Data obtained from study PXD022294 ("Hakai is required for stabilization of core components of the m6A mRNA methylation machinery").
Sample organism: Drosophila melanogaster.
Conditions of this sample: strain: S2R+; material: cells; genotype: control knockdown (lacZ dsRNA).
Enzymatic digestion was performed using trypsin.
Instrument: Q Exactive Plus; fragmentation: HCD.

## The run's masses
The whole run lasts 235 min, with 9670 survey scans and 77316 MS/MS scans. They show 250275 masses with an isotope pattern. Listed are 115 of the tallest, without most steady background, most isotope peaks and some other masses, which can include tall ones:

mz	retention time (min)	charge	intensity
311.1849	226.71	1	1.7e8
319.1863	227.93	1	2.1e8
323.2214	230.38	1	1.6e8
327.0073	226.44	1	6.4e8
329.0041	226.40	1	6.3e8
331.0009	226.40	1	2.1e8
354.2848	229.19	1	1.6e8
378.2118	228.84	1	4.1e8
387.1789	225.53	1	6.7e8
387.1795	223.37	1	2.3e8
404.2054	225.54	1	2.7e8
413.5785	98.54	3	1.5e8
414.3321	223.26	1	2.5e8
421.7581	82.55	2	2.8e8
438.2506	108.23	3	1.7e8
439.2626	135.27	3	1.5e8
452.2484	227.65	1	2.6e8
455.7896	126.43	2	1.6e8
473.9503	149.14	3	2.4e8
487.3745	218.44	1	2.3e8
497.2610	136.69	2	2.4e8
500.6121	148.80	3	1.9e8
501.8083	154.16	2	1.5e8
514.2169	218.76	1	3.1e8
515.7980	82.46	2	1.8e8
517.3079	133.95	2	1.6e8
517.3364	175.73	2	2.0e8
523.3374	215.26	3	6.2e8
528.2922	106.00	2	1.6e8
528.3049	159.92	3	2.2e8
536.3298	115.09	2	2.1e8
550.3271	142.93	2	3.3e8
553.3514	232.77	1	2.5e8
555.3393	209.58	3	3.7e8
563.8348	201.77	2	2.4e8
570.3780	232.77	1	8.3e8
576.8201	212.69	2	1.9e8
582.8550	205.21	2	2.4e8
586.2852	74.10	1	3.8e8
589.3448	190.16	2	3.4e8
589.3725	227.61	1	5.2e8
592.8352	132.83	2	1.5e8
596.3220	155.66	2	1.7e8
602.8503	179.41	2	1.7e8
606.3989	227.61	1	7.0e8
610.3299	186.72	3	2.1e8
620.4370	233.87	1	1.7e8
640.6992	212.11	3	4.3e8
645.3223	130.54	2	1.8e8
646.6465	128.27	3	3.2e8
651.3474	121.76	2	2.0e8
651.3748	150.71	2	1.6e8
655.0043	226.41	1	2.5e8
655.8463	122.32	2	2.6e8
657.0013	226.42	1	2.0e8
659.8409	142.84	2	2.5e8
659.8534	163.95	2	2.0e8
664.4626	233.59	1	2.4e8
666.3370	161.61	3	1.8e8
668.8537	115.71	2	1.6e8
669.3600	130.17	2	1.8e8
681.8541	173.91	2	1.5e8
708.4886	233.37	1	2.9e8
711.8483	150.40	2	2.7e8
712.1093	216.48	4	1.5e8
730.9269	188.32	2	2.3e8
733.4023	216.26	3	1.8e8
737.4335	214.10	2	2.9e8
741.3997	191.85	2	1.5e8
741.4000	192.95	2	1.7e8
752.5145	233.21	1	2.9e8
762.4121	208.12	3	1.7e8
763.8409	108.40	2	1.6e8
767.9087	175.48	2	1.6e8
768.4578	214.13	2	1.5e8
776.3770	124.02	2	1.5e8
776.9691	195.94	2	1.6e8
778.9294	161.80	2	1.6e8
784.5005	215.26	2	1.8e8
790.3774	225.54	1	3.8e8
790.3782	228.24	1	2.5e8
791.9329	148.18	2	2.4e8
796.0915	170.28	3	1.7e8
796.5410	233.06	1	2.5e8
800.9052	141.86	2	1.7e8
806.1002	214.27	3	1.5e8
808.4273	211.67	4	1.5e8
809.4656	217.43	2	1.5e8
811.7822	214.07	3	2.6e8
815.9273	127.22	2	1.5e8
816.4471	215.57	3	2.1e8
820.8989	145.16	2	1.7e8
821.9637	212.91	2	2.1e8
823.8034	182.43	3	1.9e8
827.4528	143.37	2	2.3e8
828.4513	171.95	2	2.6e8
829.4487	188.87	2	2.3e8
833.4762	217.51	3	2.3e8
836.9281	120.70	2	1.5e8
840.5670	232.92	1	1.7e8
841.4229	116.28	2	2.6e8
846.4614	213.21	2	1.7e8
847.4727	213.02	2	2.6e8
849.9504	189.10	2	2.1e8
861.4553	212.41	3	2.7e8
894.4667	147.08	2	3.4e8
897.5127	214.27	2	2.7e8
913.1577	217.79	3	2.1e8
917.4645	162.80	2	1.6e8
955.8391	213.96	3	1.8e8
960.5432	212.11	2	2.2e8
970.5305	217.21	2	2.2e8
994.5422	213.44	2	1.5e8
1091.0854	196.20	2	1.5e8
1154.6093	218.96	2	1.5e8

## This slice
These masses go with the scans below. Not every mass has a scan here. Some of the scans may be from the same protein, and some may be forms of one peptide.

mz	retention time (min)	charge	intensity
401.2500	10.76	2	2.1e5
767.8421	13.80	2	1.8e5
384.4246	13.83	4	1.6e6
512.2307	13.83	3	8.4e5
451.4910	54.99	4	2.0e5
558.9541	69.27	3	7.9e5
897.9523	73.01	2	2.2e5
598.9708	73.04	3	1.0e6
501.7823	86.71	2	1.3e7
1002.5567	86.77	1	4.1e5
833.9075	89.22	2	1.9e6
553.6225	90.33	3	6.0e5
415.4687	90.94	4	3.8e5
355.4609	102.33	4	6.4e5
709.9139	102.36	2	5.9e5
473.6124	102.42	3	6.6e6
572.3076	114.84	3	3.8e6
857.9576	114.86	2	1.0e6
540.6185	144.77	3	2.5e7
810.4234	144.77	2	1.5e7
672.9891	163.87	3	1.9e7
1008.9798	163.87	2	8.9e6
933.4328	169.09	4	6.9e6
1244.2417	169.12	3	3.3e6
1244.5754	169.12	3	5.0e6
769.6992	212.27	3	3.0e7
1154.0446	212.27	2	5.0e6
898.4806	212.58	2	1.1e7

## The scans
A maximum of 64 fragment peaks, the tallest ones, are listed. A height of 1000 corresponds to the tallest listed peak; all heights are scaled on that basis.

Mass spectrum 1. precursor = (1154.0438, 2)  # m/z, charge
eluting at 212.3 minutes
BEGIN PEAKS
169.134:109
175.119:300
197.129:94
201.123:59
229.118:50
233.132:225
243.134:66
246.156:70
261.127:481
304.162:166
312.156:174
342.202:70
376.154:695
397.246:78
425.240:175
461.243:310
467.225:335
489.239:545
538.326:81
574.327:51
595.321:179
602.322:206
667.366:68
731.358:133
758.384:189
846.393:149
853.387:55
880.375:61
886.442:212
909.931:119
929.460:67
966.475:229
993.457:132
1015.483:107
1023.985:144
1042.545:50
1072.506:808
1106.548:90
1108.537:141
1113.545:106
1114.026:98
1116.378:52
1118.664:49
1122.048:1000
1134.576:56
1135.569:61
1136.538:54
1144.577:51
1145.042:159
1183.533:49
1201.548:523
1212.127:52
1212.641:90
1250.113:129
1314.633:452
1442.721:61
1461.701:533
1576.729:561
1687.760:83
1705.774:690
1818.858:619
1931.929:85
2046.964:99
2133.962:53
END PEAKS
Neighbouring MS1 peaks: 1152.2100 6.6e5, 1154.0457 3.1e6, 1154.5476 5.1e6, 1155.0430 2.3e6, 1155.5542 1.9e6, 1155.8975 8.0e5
Sequence: M(+15.99)LDILEDFLEGEQYKYER - very strong, 99%
Peaks accounted for: y1+ = 175.119 | y2+ = 304.162 | y3+ = 467.225 | y4+ = 595.321 | y5+ = 758.384 | y6+ = 886.442 | y7+ = 1015.483 | y8+ = 1072.506 | y9+ = 1201.548 | y10+ = 1314.633 | y11+ = 1461.701 | y12+ = 1576.729 | y13+ = 1705.774 | y13++ = 853.387 | y14+ = 1818.858 | y14++ = 909.931 | y15+ = 1931.929 | y15++ = 966.475 | y16+ = 2046.964 | y16++ = 1023.985 | b2+ = 261.127 | b3+ = 376.154 | b4+ = 489.239 | b5+ = 602.322 | b6+ = 731.358 | b7+ = 846.393 | b8+ = 993.457 | b9+ = 1106.548 | y9-H2O+ = 1183.533 | y13-H2O+ = 1687.760 | b2-CH4SO+ = 197.129 | b3-CH4SO+ = 312.156 | b4-CH4SO+ = 425.240 | b5-CH4SO+ = 538.326 | b6-CH4SO+ = 667.366 | b8-CH4SO+ = 929.460 | b9-CH4SO+ = 1042.545 | a2+ = 233.132 | a4+ = 461.243 | a5+ = 574.327 | p-CH4SO++ = 1122.048 | p-H2O++ = 1145.042 | internal LD-CO = 201.123 | internal LD = 229.118 | internal LE = 243.134 | internal LDI = 342.202

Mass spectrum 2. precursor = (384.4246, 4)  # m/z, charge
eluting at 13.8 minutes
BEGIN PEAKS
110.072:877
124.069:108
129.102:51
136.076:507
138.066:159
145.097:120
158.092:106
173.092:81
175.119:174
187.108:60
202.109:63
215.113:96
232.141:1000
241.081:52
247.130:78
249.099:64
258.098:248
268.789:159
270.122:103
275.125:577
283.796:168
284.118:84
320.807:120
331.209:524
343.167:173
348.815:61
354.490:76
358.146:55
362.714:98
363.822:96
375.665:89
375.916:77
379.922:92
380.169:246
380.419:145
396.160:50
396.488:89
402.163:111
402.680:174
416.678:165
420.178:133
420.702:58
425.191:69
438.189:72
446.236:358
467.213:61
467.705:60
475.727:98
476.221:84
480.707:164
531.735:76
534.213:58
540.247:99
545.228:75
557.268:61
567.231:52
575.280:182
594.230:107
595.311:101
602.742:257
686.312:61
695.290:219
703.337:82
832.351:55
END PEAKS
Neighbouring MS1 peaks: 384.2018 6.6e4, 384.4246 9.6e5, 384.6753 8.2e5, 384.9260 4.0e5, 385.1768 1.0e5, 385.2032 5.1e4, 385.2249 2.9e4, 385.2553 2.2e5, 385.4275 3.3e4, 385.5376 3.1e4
Sequence: HHYEQHQEDVGR - very strong, 99%
Peaks accounted for: y1+ = 175.119 | y2+ = 232.141 | y3+ = 331.209 | y4+ = 446.236 | y5+ = 575.280 | y6+ = 703.337 | y7++ = 420.702 | b2+ = 275.125 | b2++ = 138.066 | b3+ = 438.189 | b4+ = 567.231 | b4++ = 284.118 | b5+ = 695.290 | b6+ = 832.351 | b6++ = 416.678 | b7++ = 480.707 | b7+++ = 320.807 | b8++ = 545.228 | b8+++ = 363.822 | b9++ = 602.742 | b9+++ = 402.163 | y1-NH3+ = 158.092 | y2-NH3+ = 215.113 | y5-H2O+ = 557.268 | y6-NH3+ = 686.312 | y6-H2O++ = 343.167 | y8-H2O++ = 475.727 | y8-NH3++ = 476.221 | y9-H2O++ = 540.247 | b3-H2O+ = 420.178 | b9-NH3++ = 594.230 | a2+ = 247.130 | p-H2O++++ = 379.922 | p-NH3++++ = 380.169 | imm H = 110.072 | imm Y = 136.076 | p-NH3++++ M+1 = 380.419

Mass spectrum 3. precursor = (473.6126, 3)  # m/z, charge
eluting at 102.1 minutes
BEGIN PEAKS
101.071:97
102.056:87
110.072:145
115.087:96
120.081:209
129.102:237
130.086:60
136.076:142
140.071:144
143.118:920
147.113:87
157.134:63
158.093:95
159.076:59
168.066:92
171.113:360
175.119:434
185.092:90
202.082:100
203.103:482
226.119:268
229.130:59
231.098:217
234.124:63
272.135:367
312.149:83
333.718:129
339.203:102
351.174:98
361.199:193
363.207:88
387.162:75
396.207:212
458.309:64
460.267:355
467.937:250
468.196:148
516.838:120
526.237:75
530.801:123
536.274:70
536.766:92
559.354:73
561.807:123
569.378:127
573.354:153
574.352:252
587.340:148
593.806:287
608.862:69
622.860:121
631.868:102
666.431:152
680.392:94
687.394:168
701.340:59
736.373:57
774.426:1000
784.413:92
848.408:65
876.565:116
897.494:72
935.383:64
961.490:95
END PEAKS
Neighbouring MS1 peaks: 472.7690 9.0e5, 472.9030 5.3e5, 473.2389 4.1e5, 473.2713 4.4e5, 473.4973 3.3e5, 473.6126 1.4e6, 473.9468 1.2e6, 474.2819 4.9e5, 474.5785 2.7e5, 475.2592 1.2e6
Sequence: RDDRPLPPLLAR - very strong, 99%
Peaks accounted for: y1+ = 175.119 | y5+ = 569.378 | y6+ = 666.431 | y6++ = 333.718 | y8+ = 876.565 | y9++ = 516.838 | y10++ = 574.352 | y11++ = 631.868 | b2+ = 272.135 | b3+ = 387.162 | b9++ = 530.801 | b10++ = 587.340 | b11++ = 622.860 | y1-NH3+ = 158.093 | y2-NH3+ = 229.130 | b4-NH3+ = 526.237 | b5-NH3++ = 312.149 | b6-NH3+ = 736.373 | p-NH3+++ = 467.937
Probable second peptide in the scan: AVSNIVWR (2+), giving b2+ = 171.113 | y2+ = 361.199 | y3+ = 460.267 | y4+ = 573.354 | y5+ = 687.394 | y6+ = 774.426

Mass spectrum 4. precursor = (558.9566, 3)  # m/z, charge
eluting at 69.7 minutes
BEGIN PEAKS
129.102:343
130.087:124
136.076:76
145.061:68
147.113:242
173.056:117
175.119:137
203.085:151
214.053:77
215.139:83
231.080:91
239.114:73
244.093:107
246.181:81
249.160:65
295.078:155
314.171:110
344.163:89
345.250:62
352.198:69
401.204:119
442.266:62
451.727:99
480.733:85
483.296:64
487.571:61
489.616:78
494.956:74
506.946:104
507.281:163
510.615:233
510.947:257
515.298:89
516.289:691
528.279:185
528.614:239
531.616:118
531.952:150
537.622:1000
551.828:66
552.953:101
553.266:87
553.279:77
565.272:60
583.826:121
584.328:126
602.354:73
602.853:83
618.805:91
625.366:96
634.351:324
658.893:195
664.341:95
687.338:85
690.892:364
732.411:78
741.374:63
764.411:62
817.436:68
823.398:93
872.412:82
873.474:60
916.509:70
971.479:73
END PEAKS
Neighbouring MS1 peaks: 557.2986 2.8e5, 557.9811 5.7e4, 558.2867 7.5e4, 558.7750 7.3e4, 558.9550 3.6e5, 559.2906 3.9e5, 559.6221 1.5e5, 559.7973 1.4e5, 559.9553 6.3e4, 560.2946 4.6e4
Sequence: MM(+31.99)LTHLVVRPGM(+15.99)GGK - moderate, 65%; alternatively M(+31.99)MLTHLVVRPGM(+15.99)GGK - very weak, 20%
The doubt is over which residue is modified.
Fragments explained for the leading candidate: y1+ = 147.113 | y8+ = 817.436 | y9+ = 916.509 | y10++ = 515.298 | y11++ = 583.826 | y12++ = 634.351 | y13++ = 690.892 | b2+ = 295.078 | y1-H2O+ = 129.102 | y1-NH3+ = 130.087 | y10-CH4SO++ = 483.296 | y11-CH4SO++ = 551.828 | y12-CH4SO++ = 602.354 | y13-CH4SO++ = 658.893 | p-CH4SO+++ = 537.622 | p-H2O+++ = 552.953 | p-NH3+++ = 553.279 | y11++ M+1 = 584.328 | y12-CH4SO++ M+1 = 602.853

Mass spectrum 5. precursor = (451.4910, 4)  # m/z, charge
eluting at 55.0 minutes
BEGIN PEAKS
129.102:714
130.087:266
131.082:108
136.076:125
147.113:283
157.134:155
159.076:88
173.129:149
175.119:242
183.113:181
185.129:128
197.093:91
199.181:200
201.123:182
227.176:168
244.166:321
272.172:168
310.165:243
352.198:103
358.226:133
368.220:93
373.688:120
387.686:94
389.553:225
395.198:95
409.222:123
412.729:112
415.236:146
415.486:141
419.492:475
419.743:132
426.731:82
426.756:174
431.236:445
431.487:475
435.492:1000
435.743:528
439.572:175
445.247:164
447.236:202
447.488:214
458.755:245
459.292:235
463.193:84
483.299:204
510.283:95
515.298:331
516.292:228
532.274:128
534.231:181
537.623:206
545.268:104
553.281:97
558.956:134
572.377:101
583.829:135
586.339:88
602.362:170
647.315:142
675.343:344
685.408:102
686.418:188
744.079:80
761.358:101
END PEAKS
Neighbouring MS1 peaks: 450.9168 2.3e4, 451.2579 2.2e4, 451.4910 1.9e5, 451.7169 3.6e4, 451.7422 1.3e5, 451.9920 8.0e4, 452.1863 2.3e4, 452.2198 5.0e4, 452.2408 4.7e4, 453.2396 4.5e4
Sequence: KMM(+31.99)LTHLVVRPGM(+15.99)GGK - very weak, 25%; alternatively KM(+31.99)MLTHLVVRPGM(+15.99)GGK - very weak, 15%
The doubt is over which residue is modified.
Fragments explained for the leading candidate: y1+ = 147.113 | y3++ = 131.082 | y8++ = 409.222 | y9++ = 458.755 | y10++ = 515.298 | y11++ = 583.829 | y11+++ = 389.553 | y15+++ = 558.956 | b6++ = 387.686 | y1-H2O+ = 129.102 | y1-NH3+ = 130.087 | y9-CH4SO++ = 426.756 | y10-CH4SO++ = 483.299 | p-CH4SO++++ = 435.492 | p-NH3++++ = 447.236 | p-CH4SO++++ M+1 = 435.743 | p-NH3++++ M+1 = 447.488

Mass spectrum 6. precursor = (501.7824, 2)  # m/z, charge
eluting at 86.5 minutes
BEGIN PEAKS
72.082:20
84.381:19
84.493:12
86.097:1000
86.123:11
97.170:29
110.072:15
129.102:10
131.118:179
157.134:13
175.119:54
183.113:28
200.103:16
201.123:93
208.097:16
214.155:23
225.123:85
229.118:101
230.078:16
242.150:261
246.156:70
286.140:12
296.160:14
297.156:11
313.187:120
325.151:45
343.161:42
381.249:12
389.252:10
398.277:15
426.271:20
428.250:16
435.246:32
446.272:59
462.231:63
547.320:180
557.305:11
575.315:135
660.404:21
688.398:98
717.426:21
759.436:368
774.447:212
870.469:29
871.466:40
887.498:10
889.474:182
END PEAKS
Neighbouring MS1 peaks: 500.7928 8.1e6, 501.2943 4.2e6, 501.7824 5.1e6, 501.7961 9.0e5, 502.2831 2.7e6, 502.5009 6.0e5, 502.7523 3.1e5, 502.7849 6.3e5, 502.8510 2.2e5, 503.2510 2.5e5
Sequence: IDGGITGTLR - very strong, 99%
Peaks accounted for: y1+ = 175.119 | y3+ = 389.252 | y4+ = 446.272 | y5+ = 547.320 | y6+ = 660.404 | y7+ = 717.426 | y8+ = 774.447 | y9+ = 889.474 | b2+ = 229.118 | b3+ = 286.140 | b4+ = 343.161 | y9-H2O+ = 871.466 | b4-H2O+ = 325.151 | a2+ = 201.123 | internal DGG = 230.078 | imm L/I = 86.097

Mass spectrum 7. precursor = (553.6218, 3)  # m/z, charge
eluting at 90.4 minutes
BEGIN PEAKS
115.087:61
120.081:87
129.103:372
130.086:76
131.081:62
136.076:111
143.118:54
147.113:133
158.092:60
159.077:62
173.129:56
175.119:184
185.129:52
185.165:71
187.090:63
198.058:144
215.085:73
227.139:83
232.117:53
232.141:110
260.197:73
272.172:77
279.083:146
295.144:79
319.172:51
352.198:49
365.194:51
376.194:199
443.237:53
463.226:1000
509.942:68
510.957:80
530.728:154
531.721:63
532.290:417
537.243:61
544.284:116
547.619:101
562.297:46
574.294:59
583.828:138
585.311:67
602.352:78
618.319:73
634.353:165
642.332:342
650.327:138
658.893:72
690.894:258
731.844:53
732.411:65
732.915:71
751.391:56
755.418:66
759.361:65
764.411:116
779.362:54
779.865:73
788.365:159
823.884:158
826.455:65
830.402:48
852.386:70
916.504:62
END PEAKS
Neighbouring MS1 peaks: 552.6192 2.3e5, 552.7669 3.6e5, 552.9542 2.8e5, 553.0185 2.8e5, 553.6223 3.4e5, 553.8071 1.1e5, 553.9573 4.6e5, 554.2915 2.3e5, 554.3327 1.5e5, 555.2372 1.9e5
Sequence: MM(+15.99)LTHLVVRPGM(+15.99)GGK - strong, 90%; alternatively M(+15.99)MLTHLVVRPGM(+15.99)GGK - very weak, 5%
The doubt is over which residue is modified.
Fragments explained for the leading candidate: y1+ = 147.113 | y3++ = 131.081 | y9+ = 916.504 | y11++ = 583.828 | y12++ = 634.353 | y13++ = 690.894 | y14++ = 764.411 | y14+++ = 509.942 | b2+ = 279.083 | y1-H2O+ = 129.103 | y1-NH3+ = 130.086 | y12-CH4SO++ = 602.352 | y13-CH4SO++ = 658.893 | y14-CH4SO++ = 732.411 | b2-CH4SO+ = 215.085 | p-CH4SO+++ = 532.290 | p-H2O+++ = 547.619 | y14-CH4SO++ M+1 = 732.915

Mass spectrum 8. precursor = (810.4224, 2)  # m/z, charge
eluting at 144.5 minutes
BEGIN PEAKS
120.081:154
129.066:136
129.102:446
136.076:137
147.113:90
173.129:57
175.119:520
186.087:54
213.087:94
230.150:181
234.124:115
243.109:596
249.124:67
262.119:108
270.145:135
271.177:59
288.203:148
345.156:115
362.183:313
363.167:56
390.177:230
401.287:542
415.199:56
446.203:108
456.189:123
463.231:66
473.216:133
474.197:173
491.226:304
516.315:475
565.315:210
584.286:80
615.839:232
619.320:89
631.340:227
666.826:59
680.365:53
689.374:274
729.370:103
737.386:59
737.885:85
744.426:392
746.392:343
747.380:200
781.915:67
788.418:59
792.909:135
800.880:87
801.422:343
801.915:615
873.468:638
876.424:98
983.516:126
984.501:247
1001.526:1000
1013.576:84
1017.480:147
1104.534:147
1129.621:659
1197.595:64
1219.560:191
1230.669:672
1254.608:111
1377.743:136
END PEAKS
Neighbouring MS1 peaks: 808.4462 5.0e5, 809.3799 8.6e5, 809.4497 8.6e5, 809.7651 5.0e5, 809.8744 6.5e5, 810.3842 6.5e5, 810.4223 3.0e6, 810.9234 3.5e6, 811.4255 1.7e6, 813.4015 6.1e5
Sequence: GANFTKQELDDILR - very strong, 99%
Peaks accounted for: y1+ = 175.119 | y2+ = 288.203 | y3+ = 401.287 | y4+ = 516.315 | y5+ = 631.340 | y6+ = 744.426 | y7+ = 873.468 | y8+ = 1001.526 | y9+ = 1129.621 | y9++ = 565.315 | y10+ = 1230.669 | y10++ = 615.839 | y11+ = 1377.743 | y11++ = 689.374 | y12++ = 746.392 | y13++ = 781.915 | b2+ = 129.066 | b3+ = 243.109 | b4+ = 390.177 | b5+ = 491.226 | b6+ = 619.320 | b7+ = 747.380 | b8+ = 876.424 | b10+ = 1104.534 | b11+ = 1219.560 | b12++ = 666.826 | y2-NH3+ = 271.177 | y8-H2O+ = 983.516 | y8-NH3+ = 984.501 | y11-H2O++ = 680.365 | y12-H2O++ = 737.386 | y12-NH3++ = 737.885 | b5-H2O+ = 473.216 | b5-NH3+ = 474.197 | b7-H2O+ = 729.370 | a4+ = 362.183 | a5+ = 463.231 | p-H2O++ = 801.422 | p-NH3++ = 801.915 | internal AN = 186.087 | internal TK = 230.150 | internal NF-CO = 234.124 | internal FT = 249.124 | internal NF = 262.119 | internal NFT-H2O = 345.156 | internal NFT = 363.167 | imm F = 120.081

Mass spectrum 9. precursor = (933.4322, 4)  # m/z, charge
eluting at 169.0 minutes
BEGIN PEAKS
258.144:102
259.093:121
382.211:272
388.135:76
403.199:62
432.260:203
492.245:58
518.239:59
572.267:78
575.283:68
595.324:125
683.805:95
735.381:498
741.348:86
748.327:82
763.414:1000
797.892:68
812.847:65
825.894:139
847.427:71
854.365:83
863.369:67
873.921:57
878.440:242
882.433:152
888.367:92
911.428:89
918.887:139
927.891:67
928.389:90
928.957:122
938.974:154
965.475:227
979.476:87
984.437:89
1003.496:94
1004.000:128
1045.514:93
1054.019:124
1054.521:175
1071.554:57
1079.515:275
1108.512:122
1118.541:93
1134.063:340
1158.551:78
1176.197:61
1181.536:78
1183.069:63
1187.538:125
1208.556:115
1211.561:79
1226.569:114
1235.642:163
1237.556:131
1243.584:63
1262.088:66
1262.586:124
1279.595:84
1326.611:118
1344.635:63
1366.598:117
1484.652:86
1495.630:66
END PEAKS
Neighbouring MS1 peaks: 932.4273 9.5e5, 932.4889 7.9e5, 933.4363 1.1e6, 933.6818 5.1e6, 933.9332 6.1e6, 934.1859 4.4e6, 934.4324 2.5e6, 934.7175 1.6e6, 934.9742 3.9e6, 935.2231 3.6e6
Sequence: VASYATKEEEEEEETEIIKQDAENSDPAYWVK - very strong, 99%
Peaks accounted for: y3+ = 432.260 | y4+ = 595.324 | y6+ = 763.414 | y6++ = 382.211 | y7+ = 878.440 | y8+ = 965.475 | y9+ = 1079.515 | y10+ = 1208.556 | y11+ = 1279.595 | y14++ = 825.894 | y15++ = 882.433 | y16++ = 938.974 | y17++ = 1003.496 | y18++ = 1054.019 | y19++ = 1118.541 | y20++ = 1183.069 | y30+++ = 1187.538 | b3+ = 258.144 | b5+ = 492.245 | b9+ = 979.476 | b10+ = 1108.512 | b11+ = 1237.556 | b12+ = 1366.598 | b12++ = 683.805 | b13+ = 1495.630 | b13++ = 748.327 | b14++ = 812.847 | b15++ = 863.369 | b16++ = 927.891 | b17++ = 984.437 | b21++ = 1226.569 | b22++ = 1262.088 | b23++ = 1326.611 | b26++ = 1484.652 | y15-NH3++ = 873.921 | y18-NH3++ = 1045.514 | b4-H2O+ = 403.199 | b6-H2O+ = 575.283 | b15-H2O++ = 854.365 | b16-H2O++ = 918.887 | internal EE = 259.093 | internal EEE = 388.135 | internal PAYW = 518.239 | b16++ M+1 = 928.389 | y17++ M+1 = 1004.000 | y18++ M+1 = 1054.521 | b22++ M+1 = 1262.586

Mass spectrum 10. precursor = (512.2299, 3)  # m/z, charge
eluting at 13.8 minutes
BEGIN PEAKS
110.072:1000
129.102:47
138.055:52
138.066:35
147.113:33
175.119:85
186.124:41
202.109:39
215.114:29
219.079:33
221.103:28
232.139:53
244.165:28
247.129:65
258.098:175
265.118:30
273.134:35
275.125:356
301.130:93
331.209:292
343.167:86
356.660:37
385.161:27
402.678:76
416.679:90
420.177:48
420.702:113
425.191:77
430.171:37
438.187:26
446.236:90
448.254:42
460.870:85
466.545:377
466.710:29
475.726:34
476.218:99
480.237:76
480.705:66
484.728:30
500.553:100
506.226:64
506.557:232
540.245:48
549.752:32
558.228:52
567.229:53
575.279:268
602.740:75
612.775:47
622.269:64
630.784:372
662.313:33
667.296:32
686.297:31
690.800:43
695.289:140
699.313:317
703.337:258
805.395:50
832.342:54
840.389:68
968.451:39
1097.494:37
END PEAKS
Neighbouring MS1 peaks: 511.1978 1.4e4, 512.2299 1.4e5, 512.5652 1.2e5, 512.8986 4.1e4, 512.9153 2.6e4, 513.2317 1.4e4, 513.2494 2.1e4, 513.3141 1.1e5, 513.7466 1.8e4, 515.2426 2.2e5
Same neutral mass as scan 2, in a different charge state and at about the same time. Recurring here: scan 2's b9++, y1+, y2+, y3+, y4+, y5+, y6+ and y7++.
Sequence: HHYEQHQEDVGR - very strong, 99%
Peaks accounted for: y1+ = 175.119 | y2+ = 232.139 | y3+ = 331.209 | y4+ = 446.236 | y5+ = 575.279 | y6+ = 703.337 | y7+ = 840.389 | y7++ = 420.702 | y8+ = 968.451 | y8++ = 484.728 | y9+ = 1097.494 | y10++ = 630.784 | y11++ = 699.313 | y11+++ = 466.545 | b2+ = 275.125 | b2++ = 138.066 | b3+ = 438.187 | b4+ = 567.229 | b5+ = 695.289 | b6+ = 832.342 | b6++ = 416.679 | b7++ = 480.705 | b9++ = 602.740 | y2-NH3+ = 215.114 | y6-H2O++ = 343.167 | y8-H2O++ = 475.726 | y8-NH3++ = 476.218 | y9-H2O++ = 540.245 | y10-NH3++ = 622.269 | y11-NH3++ = 690.800 | b3-H2O+ = 420.177 | a2+ = 247.129 | a5+ = 667.296 | p-H2O+++ = 506.226 | p-NH3+++ = 506.557 | internal HY-CO = 273.134 | internal HY = 301.130 | internal HYE = 430.171 | internal HYEQ = 558.228 | imm H = 110.072

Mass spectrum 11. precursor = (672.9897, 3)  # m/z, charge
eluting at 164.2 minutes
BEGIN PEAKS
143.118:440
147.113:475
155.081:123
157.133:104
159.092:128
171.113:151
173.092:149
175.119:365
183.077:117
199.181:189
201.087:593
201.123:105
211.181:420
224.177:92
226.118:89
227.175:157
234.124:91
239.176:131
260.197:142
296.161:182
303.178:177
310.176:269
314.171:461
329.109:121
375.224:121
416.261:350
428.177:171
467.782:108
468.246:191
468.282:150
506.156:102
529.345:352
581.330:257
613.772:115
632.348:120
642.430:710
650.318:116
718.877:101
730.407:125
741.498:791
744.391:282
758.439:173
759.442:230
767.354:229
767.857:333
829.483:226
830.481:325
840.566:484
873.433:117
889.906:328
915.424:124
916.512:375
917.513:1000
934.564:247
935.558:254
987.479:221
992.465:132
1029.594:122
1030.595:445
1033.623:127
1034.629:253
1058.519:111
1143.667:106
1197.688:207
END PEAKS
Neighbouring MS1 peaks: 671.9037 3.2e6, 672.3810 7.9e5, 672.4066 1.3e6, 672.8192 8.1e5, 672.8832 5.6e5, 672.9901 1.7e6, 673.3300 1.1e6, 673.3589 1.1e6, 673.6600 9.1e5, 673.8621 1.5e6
Sequence: GIEEKESWANEYLSSFK - very strong, 99%
Peaks accounted for: y1+ = 147.113 | y4+ = 468.246 | y5+ = 581.330 | y6+ = 744.391 | y7+ = 873.433 | y8+ = 987.479 | y9+ = 1058.519 | b2+ = 171.113 | y15-NH3++ = 915.424 | a2+ = 143.118 | imm W = 159.092

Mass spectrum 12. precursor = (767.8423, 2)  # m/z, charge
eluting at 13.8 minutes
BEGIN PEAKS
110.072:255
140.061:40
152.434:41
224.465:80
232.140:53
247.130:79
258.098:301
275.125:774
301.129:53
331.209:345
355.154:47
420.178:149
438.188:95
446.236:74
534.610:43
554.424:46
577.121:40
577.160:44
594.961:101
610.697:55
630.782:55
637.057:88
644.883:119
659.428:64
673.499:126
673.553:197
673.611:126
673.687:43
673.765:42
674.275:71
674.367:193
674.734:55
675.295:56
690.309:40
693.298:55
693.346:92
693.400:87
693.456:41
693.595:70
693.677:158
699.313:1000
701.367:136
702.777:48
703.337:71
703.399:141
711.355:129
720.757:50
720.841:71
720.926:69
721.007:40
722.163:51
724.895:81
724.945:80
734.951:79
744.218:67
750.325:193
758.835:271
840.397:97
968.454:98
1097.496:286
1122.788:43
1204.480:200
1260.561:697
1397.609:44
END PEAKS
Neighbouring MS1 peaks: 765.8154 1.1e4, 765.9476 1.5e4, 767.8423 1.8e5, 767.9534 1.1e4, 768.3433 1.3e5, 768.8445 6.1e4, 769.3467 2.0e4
The same neutral mass as scan 2, in a different charge state and at about the same time. Shared peaks include that scan's b2+, b3+, y2+, y3+, y4+ and y6+.
Sequence: HHYEQHQEDVGR - very strong, 99%
Peaks accounted for: y2+ = 232.140 | y3+ = 331.209 | y4+ = 446.236 | y6+ = 703.337 | y7+ = 840.397 | y8+ = 968.454 | y9+ = 1097.496 | y10+ = 1260.561 | y10++ = 630.782 | y11+ = 1397.609 | y11++ = 699.313 | b2+ = 275.125 | b3+ = 438.188 | b9+ = 1204.480 | y11-H2O++ = 690.309 | b3-H2O+ = 420.178 | a2+ = 247.130 | p-H2O++ = 758.835 | internal HY = 301.129 | imm H = 110.072

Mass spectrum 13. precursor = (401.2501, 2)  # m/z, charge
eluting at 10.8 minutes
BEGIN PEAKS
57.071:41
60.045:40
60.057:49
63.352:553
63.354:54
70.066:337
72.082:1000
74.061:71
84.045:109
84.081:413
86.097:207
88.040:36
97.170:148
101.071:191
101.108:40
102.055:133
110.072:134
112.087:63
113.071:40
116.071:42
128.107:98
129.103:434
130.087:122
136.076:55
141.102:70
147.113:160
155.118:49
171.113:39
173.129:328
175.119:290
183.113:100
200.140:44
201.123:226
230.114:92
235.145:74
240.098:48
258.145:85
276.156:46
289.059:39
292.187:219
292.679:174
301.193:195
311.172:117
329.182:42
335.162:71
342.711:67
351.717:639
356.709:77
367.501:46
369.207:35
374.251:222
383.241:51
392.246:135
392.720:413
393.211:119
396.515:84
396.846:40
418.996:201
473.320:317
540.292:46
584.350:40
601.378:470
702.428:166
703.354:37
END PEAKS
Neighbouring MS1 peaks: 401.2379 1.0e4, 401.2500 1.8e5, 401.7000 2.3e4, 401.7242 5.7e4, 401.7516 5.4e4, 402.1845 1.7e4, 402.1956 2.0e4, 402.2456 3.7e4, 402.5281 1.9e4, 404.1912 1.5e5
Sequence: VTQVAKR - moderate, 80%
Peaks accounted for: y1+ = 175.119 | y3+ = 374.251 | y4+ = 473.320 | y5+ = 601.378 | y5++ = 301.193 | y6+ = 702.428 | y6++ = 351.717 | b2+ = 201.123 | b3+ = 329.182 | y5-NH3+ = 584.350 | y5-NH3++ = 292.679 | y6-H2O++ = 342.711 | b2-H2O+ = 183.113 | b3-H2O+ = 311.172 | a2+ = 173.129 | p-H2O++ = 392.246 | internal VA = 171.113 | internal AK = 200.140 | internal TQ = 230.114 | imm V = 72.082 | imm T = 74.061 | imm Q-NH3 = 84.045 | imm K-NH3 = 84.081 | imm Q = 101.071 | imm K = 101.108 | imm R-NH3 = 112.087

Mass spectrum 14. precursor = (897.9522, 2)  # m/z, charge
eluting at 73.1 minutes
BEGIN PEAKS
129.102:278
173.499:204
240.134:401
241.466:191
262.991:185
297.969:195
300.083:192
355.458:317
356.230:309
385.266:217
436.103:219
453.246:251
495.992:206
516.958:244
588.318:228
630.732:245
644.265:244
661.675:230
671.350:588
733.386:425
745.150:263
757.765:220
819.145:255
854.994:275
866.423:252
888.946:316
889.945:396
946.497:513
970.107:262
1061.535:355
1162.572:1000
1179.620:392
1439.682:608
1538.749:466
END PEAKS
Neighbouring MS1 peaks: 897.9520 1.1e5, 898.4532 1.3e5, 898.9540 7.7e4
Sequence: KQVNYTDGGVVAADTTR - strong, 90%
Peaks accounted for: y7+ = 733.386 | y10+ = 946.497 | y12+ = 1162.572 | y14+ = 1439.682 | y15+ = 1538.749 | b3+ = 356.230 | b2-NH3+ = 240.134 | b4-NH3+ = 453.246 | p-H2O++ = 888.946

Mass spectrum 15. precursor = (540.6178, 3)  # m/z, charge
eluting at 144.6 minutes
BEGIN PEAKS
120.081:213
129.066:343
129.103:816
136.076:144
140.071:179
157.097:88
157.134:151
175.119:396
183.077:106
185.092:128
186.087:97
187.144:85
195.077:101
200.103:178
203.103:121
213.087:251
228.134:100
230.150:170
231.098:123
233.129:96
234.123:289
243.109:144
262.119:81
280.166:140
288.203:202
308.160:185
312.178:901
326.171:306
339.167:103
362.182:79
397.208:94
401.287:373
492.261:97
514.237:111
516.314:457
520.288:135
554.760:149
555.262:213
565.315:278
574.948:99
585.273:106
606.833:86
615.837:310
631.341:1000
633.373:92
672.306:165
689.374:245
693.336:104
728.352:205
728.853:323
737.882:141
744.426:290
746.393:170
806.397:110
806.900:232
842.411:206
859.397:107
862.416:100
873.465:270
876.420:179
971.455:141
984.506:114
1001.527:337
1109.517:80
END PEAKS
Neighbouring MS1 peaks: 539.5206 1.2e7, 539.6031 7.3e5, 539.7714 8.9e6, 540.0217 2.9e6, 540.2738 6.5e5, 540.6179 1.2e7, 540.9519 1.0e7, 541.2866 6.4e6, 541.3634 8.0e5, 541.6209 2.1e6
Same neutral mass as scan 8, at another charge and at about the same time. Shared peaks include that scan's y5+, y6+, y7+, y8+, y9++, y10++, y11++ and y12++.
Sequence: GANFTKQELDDILR - very strong, 99%
Peaks accounted for: y1+ = 175.119 | y2+ = 288.203 | y3+ = 401.287 | y4+ = 516.314 | y5+ = 631.341 | y6+ = 744.426 | y7+ = 873.465 | y8+ = 1001.527 | y9++ = 565.315 | y10++ = 615.837 | y11++ = 689.374 | y12++ = 746.393 | b2+ = 129.066 | b3+ = 243.109 | b8+ = 876.420 | y8-NH3+ = 984.506 | y8-H2O++ = 492.261 | y10-H2O++ = 606.833 | y12-NH3++ = 737.882 | b8-NH3+ = 859.397 | internal AN = 186.087 | internal TK = 230.150 | internal NF-CO = 234.123 | internal NF = 262.119 | imm F = 120.081
Probable second peptide in the scan: ETLAQGVAYLHEGLSASDHR (4+), giving b2+ = 231.098 | y2+ = 312.178 | y4+ = 514.237 | y5+ = 585.273 | y6+ = 672.306 | y8+ = 842.411 | y9+ = 971.455

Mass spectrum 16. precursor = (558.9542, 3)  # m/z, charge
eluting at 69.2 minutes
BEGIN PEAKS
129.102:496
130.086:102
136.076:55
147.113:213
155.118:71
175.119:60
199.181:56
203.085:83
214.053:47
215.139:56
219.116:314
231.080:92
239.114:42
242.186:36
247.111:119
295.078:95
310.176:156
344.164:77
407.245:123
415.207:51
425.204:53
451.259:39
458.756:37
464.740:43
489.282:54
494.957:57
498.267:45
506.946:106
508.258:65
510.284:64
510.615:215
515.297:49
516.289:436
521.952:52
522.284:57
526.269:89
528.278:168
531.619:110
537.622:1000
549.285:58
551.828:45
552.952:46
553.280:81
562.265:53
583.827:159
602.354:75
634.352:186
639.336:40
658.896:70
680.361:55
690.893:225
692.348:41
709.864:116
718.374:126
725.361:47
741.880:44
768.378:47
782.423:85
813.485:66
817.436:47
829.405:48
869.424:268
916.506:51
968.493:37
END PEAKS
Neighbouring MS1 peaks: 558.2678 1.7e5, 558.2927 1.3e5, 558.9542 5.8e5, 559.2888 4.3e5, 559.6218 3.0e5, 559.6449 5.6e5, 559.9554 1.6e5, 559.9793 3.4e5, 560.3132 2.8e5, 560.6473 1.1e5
Compared with scan 7, this peptide measures about 16.00 Da heavier. The peaks in common include that scan's y1+, y9+, y11++, y12++ and y13++. Moved by the same mass: scan 7's b2+ to 295.078.
Sequence: MM(+31.99)LTHLVVRPGM(+15.99)GGK - weak, 60%; alternatively M(+31.99)MLTHLVVRPGM(+15.99)GGK - very weak, 30%
The doubt is over which residue is modified.
Fragments explained for the leading candidate: y1+ = 147.113 | y6+ = 562.265 | y7+ = 718.374 | y8+ = 817.436 | y9+ = 916.506 | y9++ = 458.756 | y10++ = 515.297 | y11++ = 583.827 | y12++ = 634.352 | y13++ = 690.893 | b2+ = 295.078 | y1-H2O+ = 129.102 | y1-NH3+ = 130.086 | y6-CH4SO+ = 498.267 | y11-CH4SO++ = 551.828 | y12-CH4SO++ = 602.354 | y13-CH4SO++ = 658.896 | p-CH4SO+++ = 537.622 | p-H2O+++ = 552.952 | p-NH3+++ = 553.280

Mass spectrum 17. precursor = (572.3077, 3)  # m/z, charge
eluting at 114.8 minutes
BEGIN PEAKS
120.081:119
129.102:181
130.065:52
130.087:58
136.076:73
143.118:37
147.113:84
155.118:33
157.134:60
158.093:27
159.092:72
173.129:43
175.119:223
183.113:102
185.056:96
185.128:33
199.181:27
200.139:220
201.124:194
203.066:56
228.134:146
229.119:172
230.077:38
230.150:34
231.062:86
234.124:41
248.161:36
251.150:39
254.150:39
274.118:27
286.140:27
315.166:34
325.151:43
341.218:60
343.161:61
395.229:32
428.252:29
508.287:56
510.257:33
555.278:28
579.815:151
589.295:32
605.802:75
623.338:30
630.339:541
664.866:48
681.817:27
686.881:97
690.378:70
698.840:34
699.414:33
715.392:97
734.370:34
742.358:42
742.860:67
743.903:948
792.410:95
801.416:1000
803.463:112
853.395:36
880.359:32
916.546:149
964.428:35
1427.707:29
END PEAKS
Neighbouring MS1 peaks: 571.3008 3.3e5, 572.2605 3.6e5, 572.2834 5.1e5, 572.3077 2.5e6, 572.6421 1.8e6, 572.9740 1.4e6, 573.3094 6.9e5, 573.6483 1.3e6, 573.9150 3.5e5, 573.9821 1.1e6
Relative to scan 6, this peptide measures about 712.35 Da heavier. Recurring here: that scan's b2+, b3+, b4+ and y1+.
Sequence: IDGGITGTLRQEAIDR - strong, 90%
Peaks accounted for: y1+ = 175.119 | y10++ = 579.815 | y11++ = 630.339 | y12++ = 686.881 | y13++ = 715.392 | y14++ = 743.903 | y15++ = 801.416 | b2+ = 229.119 | b3+ = 286.140 | b4+ = 343.161 | y1-NH3+ = 158.093 | y15-H2O++ = 792.410 | b4-H2O+ = 325.151 | a2+ = 201.124 | a4+ = 315.166 | internal AI-CO = 157.134 | internal AI = 185.128 | internal GGI = 228.134 | internal DGG = 230.077

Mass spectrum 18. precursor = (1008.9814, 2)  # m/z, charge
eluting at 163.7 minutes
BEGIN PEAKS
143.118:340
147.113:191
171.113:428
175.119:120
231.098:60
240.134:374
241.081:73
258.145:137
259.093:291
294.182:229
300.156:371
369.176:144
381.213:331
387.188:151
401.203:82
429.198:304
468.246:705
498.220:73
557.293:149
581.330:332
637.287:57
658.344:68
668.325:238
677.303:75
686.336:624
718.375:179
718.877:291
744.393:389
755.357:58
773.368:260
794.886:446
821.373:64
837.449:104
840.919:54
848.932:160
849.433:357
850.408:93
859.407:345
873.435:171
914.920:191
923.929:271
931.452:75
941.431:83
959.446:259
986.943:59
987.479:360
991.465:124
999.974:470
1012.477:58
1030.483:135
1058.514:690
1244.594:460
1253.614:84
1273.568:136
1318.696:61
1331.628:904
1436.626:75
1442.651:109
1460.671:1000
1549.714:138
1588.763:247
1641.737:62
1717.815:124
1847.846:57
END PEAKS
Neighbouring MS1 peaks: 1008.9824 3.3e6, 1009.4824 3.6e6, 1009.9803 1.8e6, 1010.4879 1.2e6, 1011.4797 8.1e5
The same neutral mass as scan 11, in a different charge state and at about the same time. The peaks in common include scan 11's b2+, y1+, y4+, y5+, y6+, y7+, y8+ and y9+.
Sequence: GIEEKESWANEYLSSFK - very strong, 99%
Peaks accounted for: y1+ = 147.113 | y2+ = 294.182 | y3+ = 381.213 | y4+ = 468.246 | y5+ = 581.330 | y6+ = 744.393 | y7+ = 873.435 | y8+ = 987.479 | y9+ = 1058.514 | y10+ = 1244.594 | y11+ = 1331.628 | y12+ = 1460.671 | y13+ = 1588.763 | y13++ = 794.886 | y14+ = 1717.815 | y14++ = 859.407 | y15++ = 923.929 | b2+ = 171.113 | b3+ = 300.156 | b4+ = 429.198 | b5+ = 557.293 | b6+ = 686.336 | b7+ = 773.368 | b8+ = 959.446 | b9+ = 1030.483 | b11+ = 1273.568 | b11++ = 637.287 | b12+ = 1436.626 | b13+ = 1549.714 | y12-H2O+ = 1442.651 | y14-H2O++ = 850.408 | y15-H2O++ = 914.920 | b6-H2O+ = 668.325 | b7-H2O+ = 755.357 | b8-H2O+ = 941.431 | b9-H2O+ = 1012.477 | a2+ = 143.118 | a4+ = 401.203 | a6+ = 658.344 | a8+ = 931.452 | p-H2O++ = 999.974 | internal EE-CO = 231.098 | internal EK-H2O = 240.134 | internal EE-H2O = 241.081 | internal EK = 258.145 | internal EE = 259.093 | internal EEK-H2O = 369.176 | internal EEK = 387.188

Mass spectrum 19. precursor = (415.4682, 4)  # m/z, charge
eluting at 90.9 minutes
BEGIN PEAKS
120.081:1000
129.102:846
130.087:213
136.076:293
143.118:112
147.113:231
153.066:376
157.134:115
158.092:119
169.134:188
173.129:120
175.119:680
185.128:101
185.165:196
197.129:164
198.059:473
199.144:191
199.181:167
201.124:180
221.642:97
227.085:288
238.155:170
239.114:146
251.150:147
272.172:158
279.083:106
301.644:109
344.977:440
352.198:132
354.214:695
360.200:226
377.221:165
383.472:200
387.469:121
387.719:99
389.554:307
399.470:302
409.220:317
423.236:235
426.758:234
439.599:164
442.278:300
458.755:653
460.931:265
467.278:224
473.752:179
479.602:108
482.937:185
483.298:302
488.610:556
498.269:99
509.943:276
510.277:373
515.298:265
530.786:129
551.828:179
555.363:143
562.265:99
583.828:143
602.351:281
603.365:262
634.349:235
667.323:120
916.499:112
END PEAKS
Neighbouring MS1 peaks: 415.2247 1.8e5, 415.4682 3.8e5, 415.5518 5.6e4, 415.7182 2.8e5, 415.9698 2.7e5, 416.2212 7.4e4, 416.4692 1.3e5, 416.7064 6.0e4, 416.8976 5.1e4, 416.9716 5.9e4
The same neutral mass as scan 7, at another charge. A modification may sit on another residue here, which would move the fragments between the two sites. Shared peaks include that scan's b2+, y1+, y9+, y11++ and y12++.
Sequence: M(+15.99)MLTHLVVRPGM(+15.99)GGK - weak, 55%; alternatively MM(+15.99)LTHLVVRPGM(+15.99)GGK - weak, 45%
The doubt is over which residue is modified.
Fragments explained for the leading candidate: y1+ = 147.113 | y6+ = 562.265 | y8++ = 409.220 | y9+ = 916.499 | y9++ = 458.755 | y10++ = 515.298 | y11++ = 583.828 | y11+++ = 389.554 | y12++ = 634.349 | y12+++ = 423.236 | y13+++ = 460.931 | b2+ = 279.083 | y1-H2O+ = 129.102 | y1-NH3+ = 130.087 | y6-CH4SO+ = 498.269 | y8-CH4SO++ = 377.221 | y9-CH4SO++ = 426.758 | y10-CH4SO++ = 483.298 | y11-CH4SO++ = 551.828 | y12-CH4SO++ = 602.351 | p-CH4SO++++ = 399.470

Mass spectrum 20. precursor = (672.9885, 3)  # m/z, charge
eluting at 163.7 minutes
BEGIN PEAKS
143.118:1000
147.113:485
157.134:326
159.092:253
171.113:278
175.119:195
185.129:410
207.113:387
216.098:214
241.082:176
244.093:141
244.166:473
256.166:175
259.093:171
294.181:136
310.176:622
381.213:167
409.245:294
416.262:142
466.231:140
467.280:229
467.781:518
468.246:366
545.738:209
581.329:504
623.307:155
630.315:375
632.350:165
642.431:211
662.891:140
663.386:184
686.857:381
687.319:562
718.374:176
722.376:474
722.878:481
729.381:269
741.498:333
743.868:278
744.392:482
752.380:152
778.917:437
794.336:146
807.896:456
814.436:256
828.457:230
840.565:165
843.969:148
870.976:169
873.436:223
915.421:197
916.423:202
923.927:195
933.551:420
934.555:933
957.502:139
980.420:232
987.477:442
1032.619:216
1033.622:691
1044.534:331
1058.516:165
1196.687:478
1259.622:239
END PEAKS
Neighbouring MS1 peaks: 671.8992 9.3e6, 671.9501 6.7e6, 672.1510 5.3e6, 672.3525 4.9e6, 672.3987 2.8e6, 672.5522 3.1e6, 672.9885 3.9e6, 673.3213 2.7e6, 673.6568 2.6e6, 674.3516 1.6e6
Same precursor as scan 11 and at about the same time. Recurring here: that scan's b2+, y1+, y4+, y5+, y6+, y7+, y8+ and y9+.
Sequence: GIEEKESWANEYLSSFK - very strong, 99%
Peaks accounted for: y1+ = 147.113 | y2+ = 294.181 | y3+ = 381.213 | y4+ = 468.246 | y5+ = 581.329 | y6+ = 744.392 | y7+ = 873.436 | y8+ = 987.477 | y9+ = 1058.516 | y15++ = 923.927 | b2+ = 171.113 | y15-NH3++ = 915.421 | a2+ = 143.118 | imm W = 159.092

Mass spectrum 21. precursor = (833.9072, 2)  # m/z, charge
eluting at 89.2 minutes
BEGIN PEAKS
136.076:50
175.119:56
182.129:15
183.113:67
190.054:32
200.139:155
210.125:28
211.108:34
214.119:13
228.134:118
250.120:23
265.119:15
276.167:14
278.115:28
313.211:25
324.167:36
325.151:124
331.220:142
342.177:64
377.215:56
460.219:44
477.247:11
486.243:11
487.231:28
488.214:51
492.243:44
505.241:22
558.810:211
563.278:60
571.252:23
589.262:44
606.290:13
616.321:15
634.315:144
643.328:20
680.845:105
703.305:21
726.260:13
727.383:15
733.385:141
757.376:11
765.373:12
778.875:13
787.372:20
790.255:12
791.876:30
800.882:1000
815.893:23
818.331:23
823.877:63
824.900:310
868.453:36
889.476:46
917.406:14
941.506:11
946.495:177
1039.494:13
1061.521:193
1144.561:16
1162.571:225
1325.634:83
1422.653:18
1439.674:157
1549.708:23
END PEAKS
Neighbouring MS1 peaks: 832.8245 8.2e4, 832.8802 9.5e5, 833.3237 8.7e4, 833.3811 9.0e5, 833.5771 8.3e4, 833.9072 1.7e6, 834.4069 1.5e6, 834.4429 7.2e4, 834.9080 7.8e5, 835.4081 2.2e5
Relative to scan 14, this peptide measures about 128.09 Da lighter. Shared peaks include scan 14's y7+, y10+, y12+ and y14+. Moved by the same mass: that scan's b3+ to 228.134 (b2+ here).
Sequence: QVNYTDGGVVAADTTR - very strong, 99%
Peaks accounted for: y1+ = 175.119 | y2+ = 276.167 | y3+ = 377.215 | y4+ = 492.243 | y5+ = 563.278 | y6+ = 634.315 | y7+ = 733.385 | y9+ = 889.476 | y10+ = 946.495 | y11+ = 1061.521 | y12+ = 1162.571 | y13+ = 1325.634 | y14+ = 1439.674 | b2+ = 228.134 | b3+ = 342.177 | b4+ = 505.241 | b5+ = 606.290 | y12-H2O+ = 1144.561 | y14-NH3+ = 1422.653 | b2-H2O+ = 210.125 | b2-NH3+ = 211.108 | b3-H2O+ = 324.167 | b3-NH3+ = 325.151 | b4-H2O+ = 487.231 | b4-NH3+ = 488.214 | b5-NH3+ = 589.262 | b6-H2O+ = 703.305 | b8-NH3+ = 818.331 | b9-NH3+ = 917.406 | a2+ = 200.139 | a4+ = 477.247 | p-H2O++ = 824.900 | internal VN = 214.119 | internal NY-CO = 250.120 | internal YT = 265.119 | internal NY = 278.115 | imm Y = 136.076

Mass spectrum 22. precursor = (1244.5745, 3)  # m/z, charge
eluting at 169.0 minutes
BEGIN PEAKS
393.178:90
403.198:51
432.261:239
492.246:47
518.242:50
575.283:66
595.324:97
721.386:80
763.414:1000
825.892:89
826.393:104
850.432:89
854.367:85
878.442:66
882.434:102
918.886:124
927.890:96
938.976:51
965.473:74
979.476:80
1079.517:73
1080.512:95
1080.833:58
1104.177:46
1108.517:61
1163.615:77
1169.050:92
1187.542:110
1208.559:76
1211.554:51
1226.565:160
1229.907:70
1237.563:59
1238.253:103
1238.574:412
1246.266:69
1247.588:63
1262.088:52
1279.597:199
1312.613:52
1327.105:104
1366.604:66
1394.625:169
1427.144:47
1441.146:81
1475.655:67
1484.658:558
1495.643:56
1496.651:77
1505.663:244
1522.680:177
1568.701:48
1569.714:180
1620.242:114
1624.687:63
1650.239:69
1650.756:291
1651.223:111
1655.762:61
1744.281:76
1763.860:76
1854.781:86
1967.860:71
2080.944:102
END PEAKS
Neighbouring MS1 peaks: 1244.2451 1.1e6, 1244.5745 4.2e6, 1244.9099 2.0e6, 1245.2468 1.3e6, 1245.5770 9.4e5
Sequence: VASYATKEEEEEEETEIIKQDAENSDPAYWVK via the M+1 peak - very strong, 99%
Peaks accounted for: y3+ = 432.261 | y4+ = 595.324 | y6+ = 763.414 | y7+ = 878.442 | y8+ = 965.473 | y9+ = 1079.517 | y10+ = 1208.559 | y11+ = 1279.597 | y12+ = 1394.625 | y13+ = 1522.680 | y14++ = 825.892 | y15+ = 1763.860 | y15++ = 882.434 | y16++ = 938.976 | y21++ = 1247.588 | y24++ = 1441.146 | y25++ = 1505.663 | y26++ = 1569.714 | y27++ = 1620.242 | y28++ = 1655.762 | y30+++ = 1187.542 | b5+ = 492.246 | b7+ = 721.386 | b8+ = 850.432 | b9+ = 979.476 | b10+ = 1108.517 | b11+ = 1237.563 | b12+ = 1366.604 | b13+ = 1495.643 | b14+ = 1624.687 | b16+ = 1854.781 | b16++ = 927.890 | b17+ = 1967.860 | b18+ = 2080.944 | b20++ = 1169.050 | b21++ = 1226.565 | b22++ = 1262.088 | b25++ = 1427.144 | b26++ = 1484.658 | b28++ = 1568.701 | b29++ = 1650.239 | b4-H2O+ = 403.198 | b6-H2O+ = 575.283 | b15-H2O++ = 854.367 | b16-H2O++ = 918.886 | b26-H2O++ = 1475.655 | p-NH3+++ = 1238.574 | internal ASYA = 393.178 | internal PAYW = 518.242 | y14++ M+1 = 826.393 | y9+ M+1 = 1080.512 | b13+ M+1 = 1496.651

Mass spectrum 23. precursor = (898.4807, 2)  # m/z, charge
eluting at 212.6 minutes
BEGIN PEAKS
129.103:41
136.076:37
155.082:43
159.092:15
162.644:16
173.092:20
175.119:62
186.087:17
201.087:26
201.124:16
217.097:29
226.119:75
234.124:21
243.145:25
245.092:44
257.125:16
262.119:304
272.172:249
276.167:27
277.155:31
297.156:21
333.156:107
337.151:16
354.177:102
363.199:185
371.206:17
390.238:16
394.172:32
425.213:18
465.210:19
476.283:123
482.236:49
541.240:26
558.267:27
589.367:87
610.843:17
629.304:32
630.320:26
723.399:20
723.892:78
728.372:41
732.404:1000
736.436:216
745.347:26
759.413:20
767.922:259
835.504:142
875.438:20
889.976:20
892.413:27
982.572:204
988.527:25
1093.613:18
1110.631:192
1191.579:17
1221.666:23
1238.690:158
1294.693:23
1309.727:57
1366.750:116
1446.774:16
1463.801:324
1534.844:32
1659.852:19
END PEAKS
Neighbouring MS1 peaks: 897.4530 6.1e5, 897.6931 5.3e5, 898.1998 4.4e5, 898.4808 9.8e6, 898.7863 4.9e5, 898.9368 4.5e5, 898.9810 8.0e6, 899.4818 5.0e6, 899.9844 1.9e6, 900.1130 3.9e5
Sequence: FNAPGAQQFVFLLSTR - very strong, 99%
Peaks accounted for: y1+ = 175.119 | y2+ = 276.167 | y3+ = 363.199 | y4+ = 476.283 | y5+ = 589.367 | y6+ = 736.436 | y7+ = 835.504 | y8+ = 982.572 | y9+ = 1110.631 | y10+ = 1238.690 | y11+ = 1309.727 | y12+ = 1366.750 | y13+ = 1463.801 | y13++ = 732.404 | y14+ = 1534.844 | y14++ = 767.922 | b2+ = 262.119 | b3+ = 333.156 | b6+ = 558.267 | y9-NH3+ = 1093.613 | y10-NH3+ = 1221.666 | y10-H2O++ = 610.843 | y13-NH3+ = 1446.774 | y13-H2O++ = 723.399 | y13-NH3++ = 723.892 | y14-NH3++ = 759.413 | b2-NH3+ = 245.092 | b6-NH3+ = 541.240 | a2+ = 234.124 | internal PG = 155.082 | internal NA = 186.087 | internal LS = 201.124 | internal APG = 226.119 | internal QQ = 257.125 | internal APGA = 297.156 | internal PGAQ = 354.177 | internal PGAQQ = 482.236 | internal PGAQQF = 629.304

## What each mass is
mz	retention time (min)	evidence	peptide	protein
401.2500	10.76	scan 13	VTQVAKR (uncertain)	Mi-2, if the peptide is right
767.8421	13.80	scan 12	HHYEQHQEDVGR	Mi-2
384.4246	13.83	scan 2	HHYEQHQEDVGR	Mi-2
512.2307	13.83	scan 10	HHYEQHQEDVGR	Mi-2
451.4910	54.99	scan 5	KMM(+31.99)LTHLVVRPGM(+15.99)GGK (only a guess)	Mi-2, if the peptide is right
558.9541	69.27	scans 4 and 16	MM(+31.99)LTHLVVRPGM(+15.99)GGK (site uncertain)	Mi-2
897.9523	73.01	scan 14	KQVNYTDGGVVAADTTR	Mi-2
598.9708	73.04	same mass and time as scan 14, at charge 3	KQVNYTDGGVVAADTTR	Mi-2
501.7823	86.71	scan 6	IDGGITGTLR	Mi-2
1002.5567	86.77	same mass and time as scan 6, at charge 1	IDGGITGTLR	Mi-2
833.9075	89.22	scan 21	QVNYTDGGVVAADTTR	Mi-2
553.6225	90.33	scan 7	MM(+15.99)LTHLVVRPGM(+15.99)GGK (site uncertain)	Mi-2
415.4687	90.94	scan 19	M(+15.99)MLTHLVVRPGM(+15.99)GGK (site uncertain)	Mi-2
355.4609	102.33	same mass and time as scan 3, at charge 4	RDDRPLPPLLAR	Mi-2
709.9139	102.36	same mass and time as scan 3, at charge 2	RDDRPLPPLLAR	Mi-2
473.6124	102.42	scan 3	RDDRPLPPLLAR	Mi-2
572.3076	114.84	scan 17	IDGGITGTLRQEAIDR	Mi-2
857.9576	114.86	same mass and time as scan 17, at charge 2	IDGGITGTLRQEAIDR	Mi-2
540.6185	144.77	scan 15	GANFTKQELDDILR	Mi-2
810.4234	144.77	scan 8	GANFTKQELDDILR	Mi-2
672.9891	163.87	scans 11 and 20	GIEEKESWANEYLSSFK	Mi-2 (or a close relative)
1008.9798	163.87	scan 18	GIEEKESWANEYLSSFK	Mi-2 (or a close relative)
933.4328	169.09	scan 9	VASYATKEEEEEEETEIIKQDAENSDPAYWVK	Mi-2
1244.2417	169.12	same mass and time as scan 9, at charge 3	VASYATKEEEEEEETEIIKQDAENSDPAYWVK	Mi-2
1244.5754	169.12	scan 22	VASYATKEEEEEEETEIIKQDAENSDPAYWVK via the M+1 peak	Mi-2
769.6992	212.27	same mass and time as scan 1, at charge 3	M(+15.99)LDILEDFLEGEQYKYER	Mi-2
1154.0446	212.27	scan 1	M(+15.99)LDILEDFLEGEQYKYER	Mi-2
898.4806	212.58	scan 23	FNAPGAQQFVFLLSTR	Mi-2

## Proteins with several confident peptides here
- Scans 1, 2, 3, 4, 6, 7, 8, 9, 10, 11, 12, 14, 15, 16, 17, 18, 19, 20, 21, 22 and 23: 12 peptides of Chromodomain-helicase-DNA-binding protein Mi-2 homolog (Mi-2, O97159). These scans cover residues 1080-1129, 1194-1222, 1255-1303, 1307-1318, 1328-1344 and 1390-1401 of its 1982 residues. 1 of the peptides could also come from a close relative. Scans 5 and 13 may belong here too.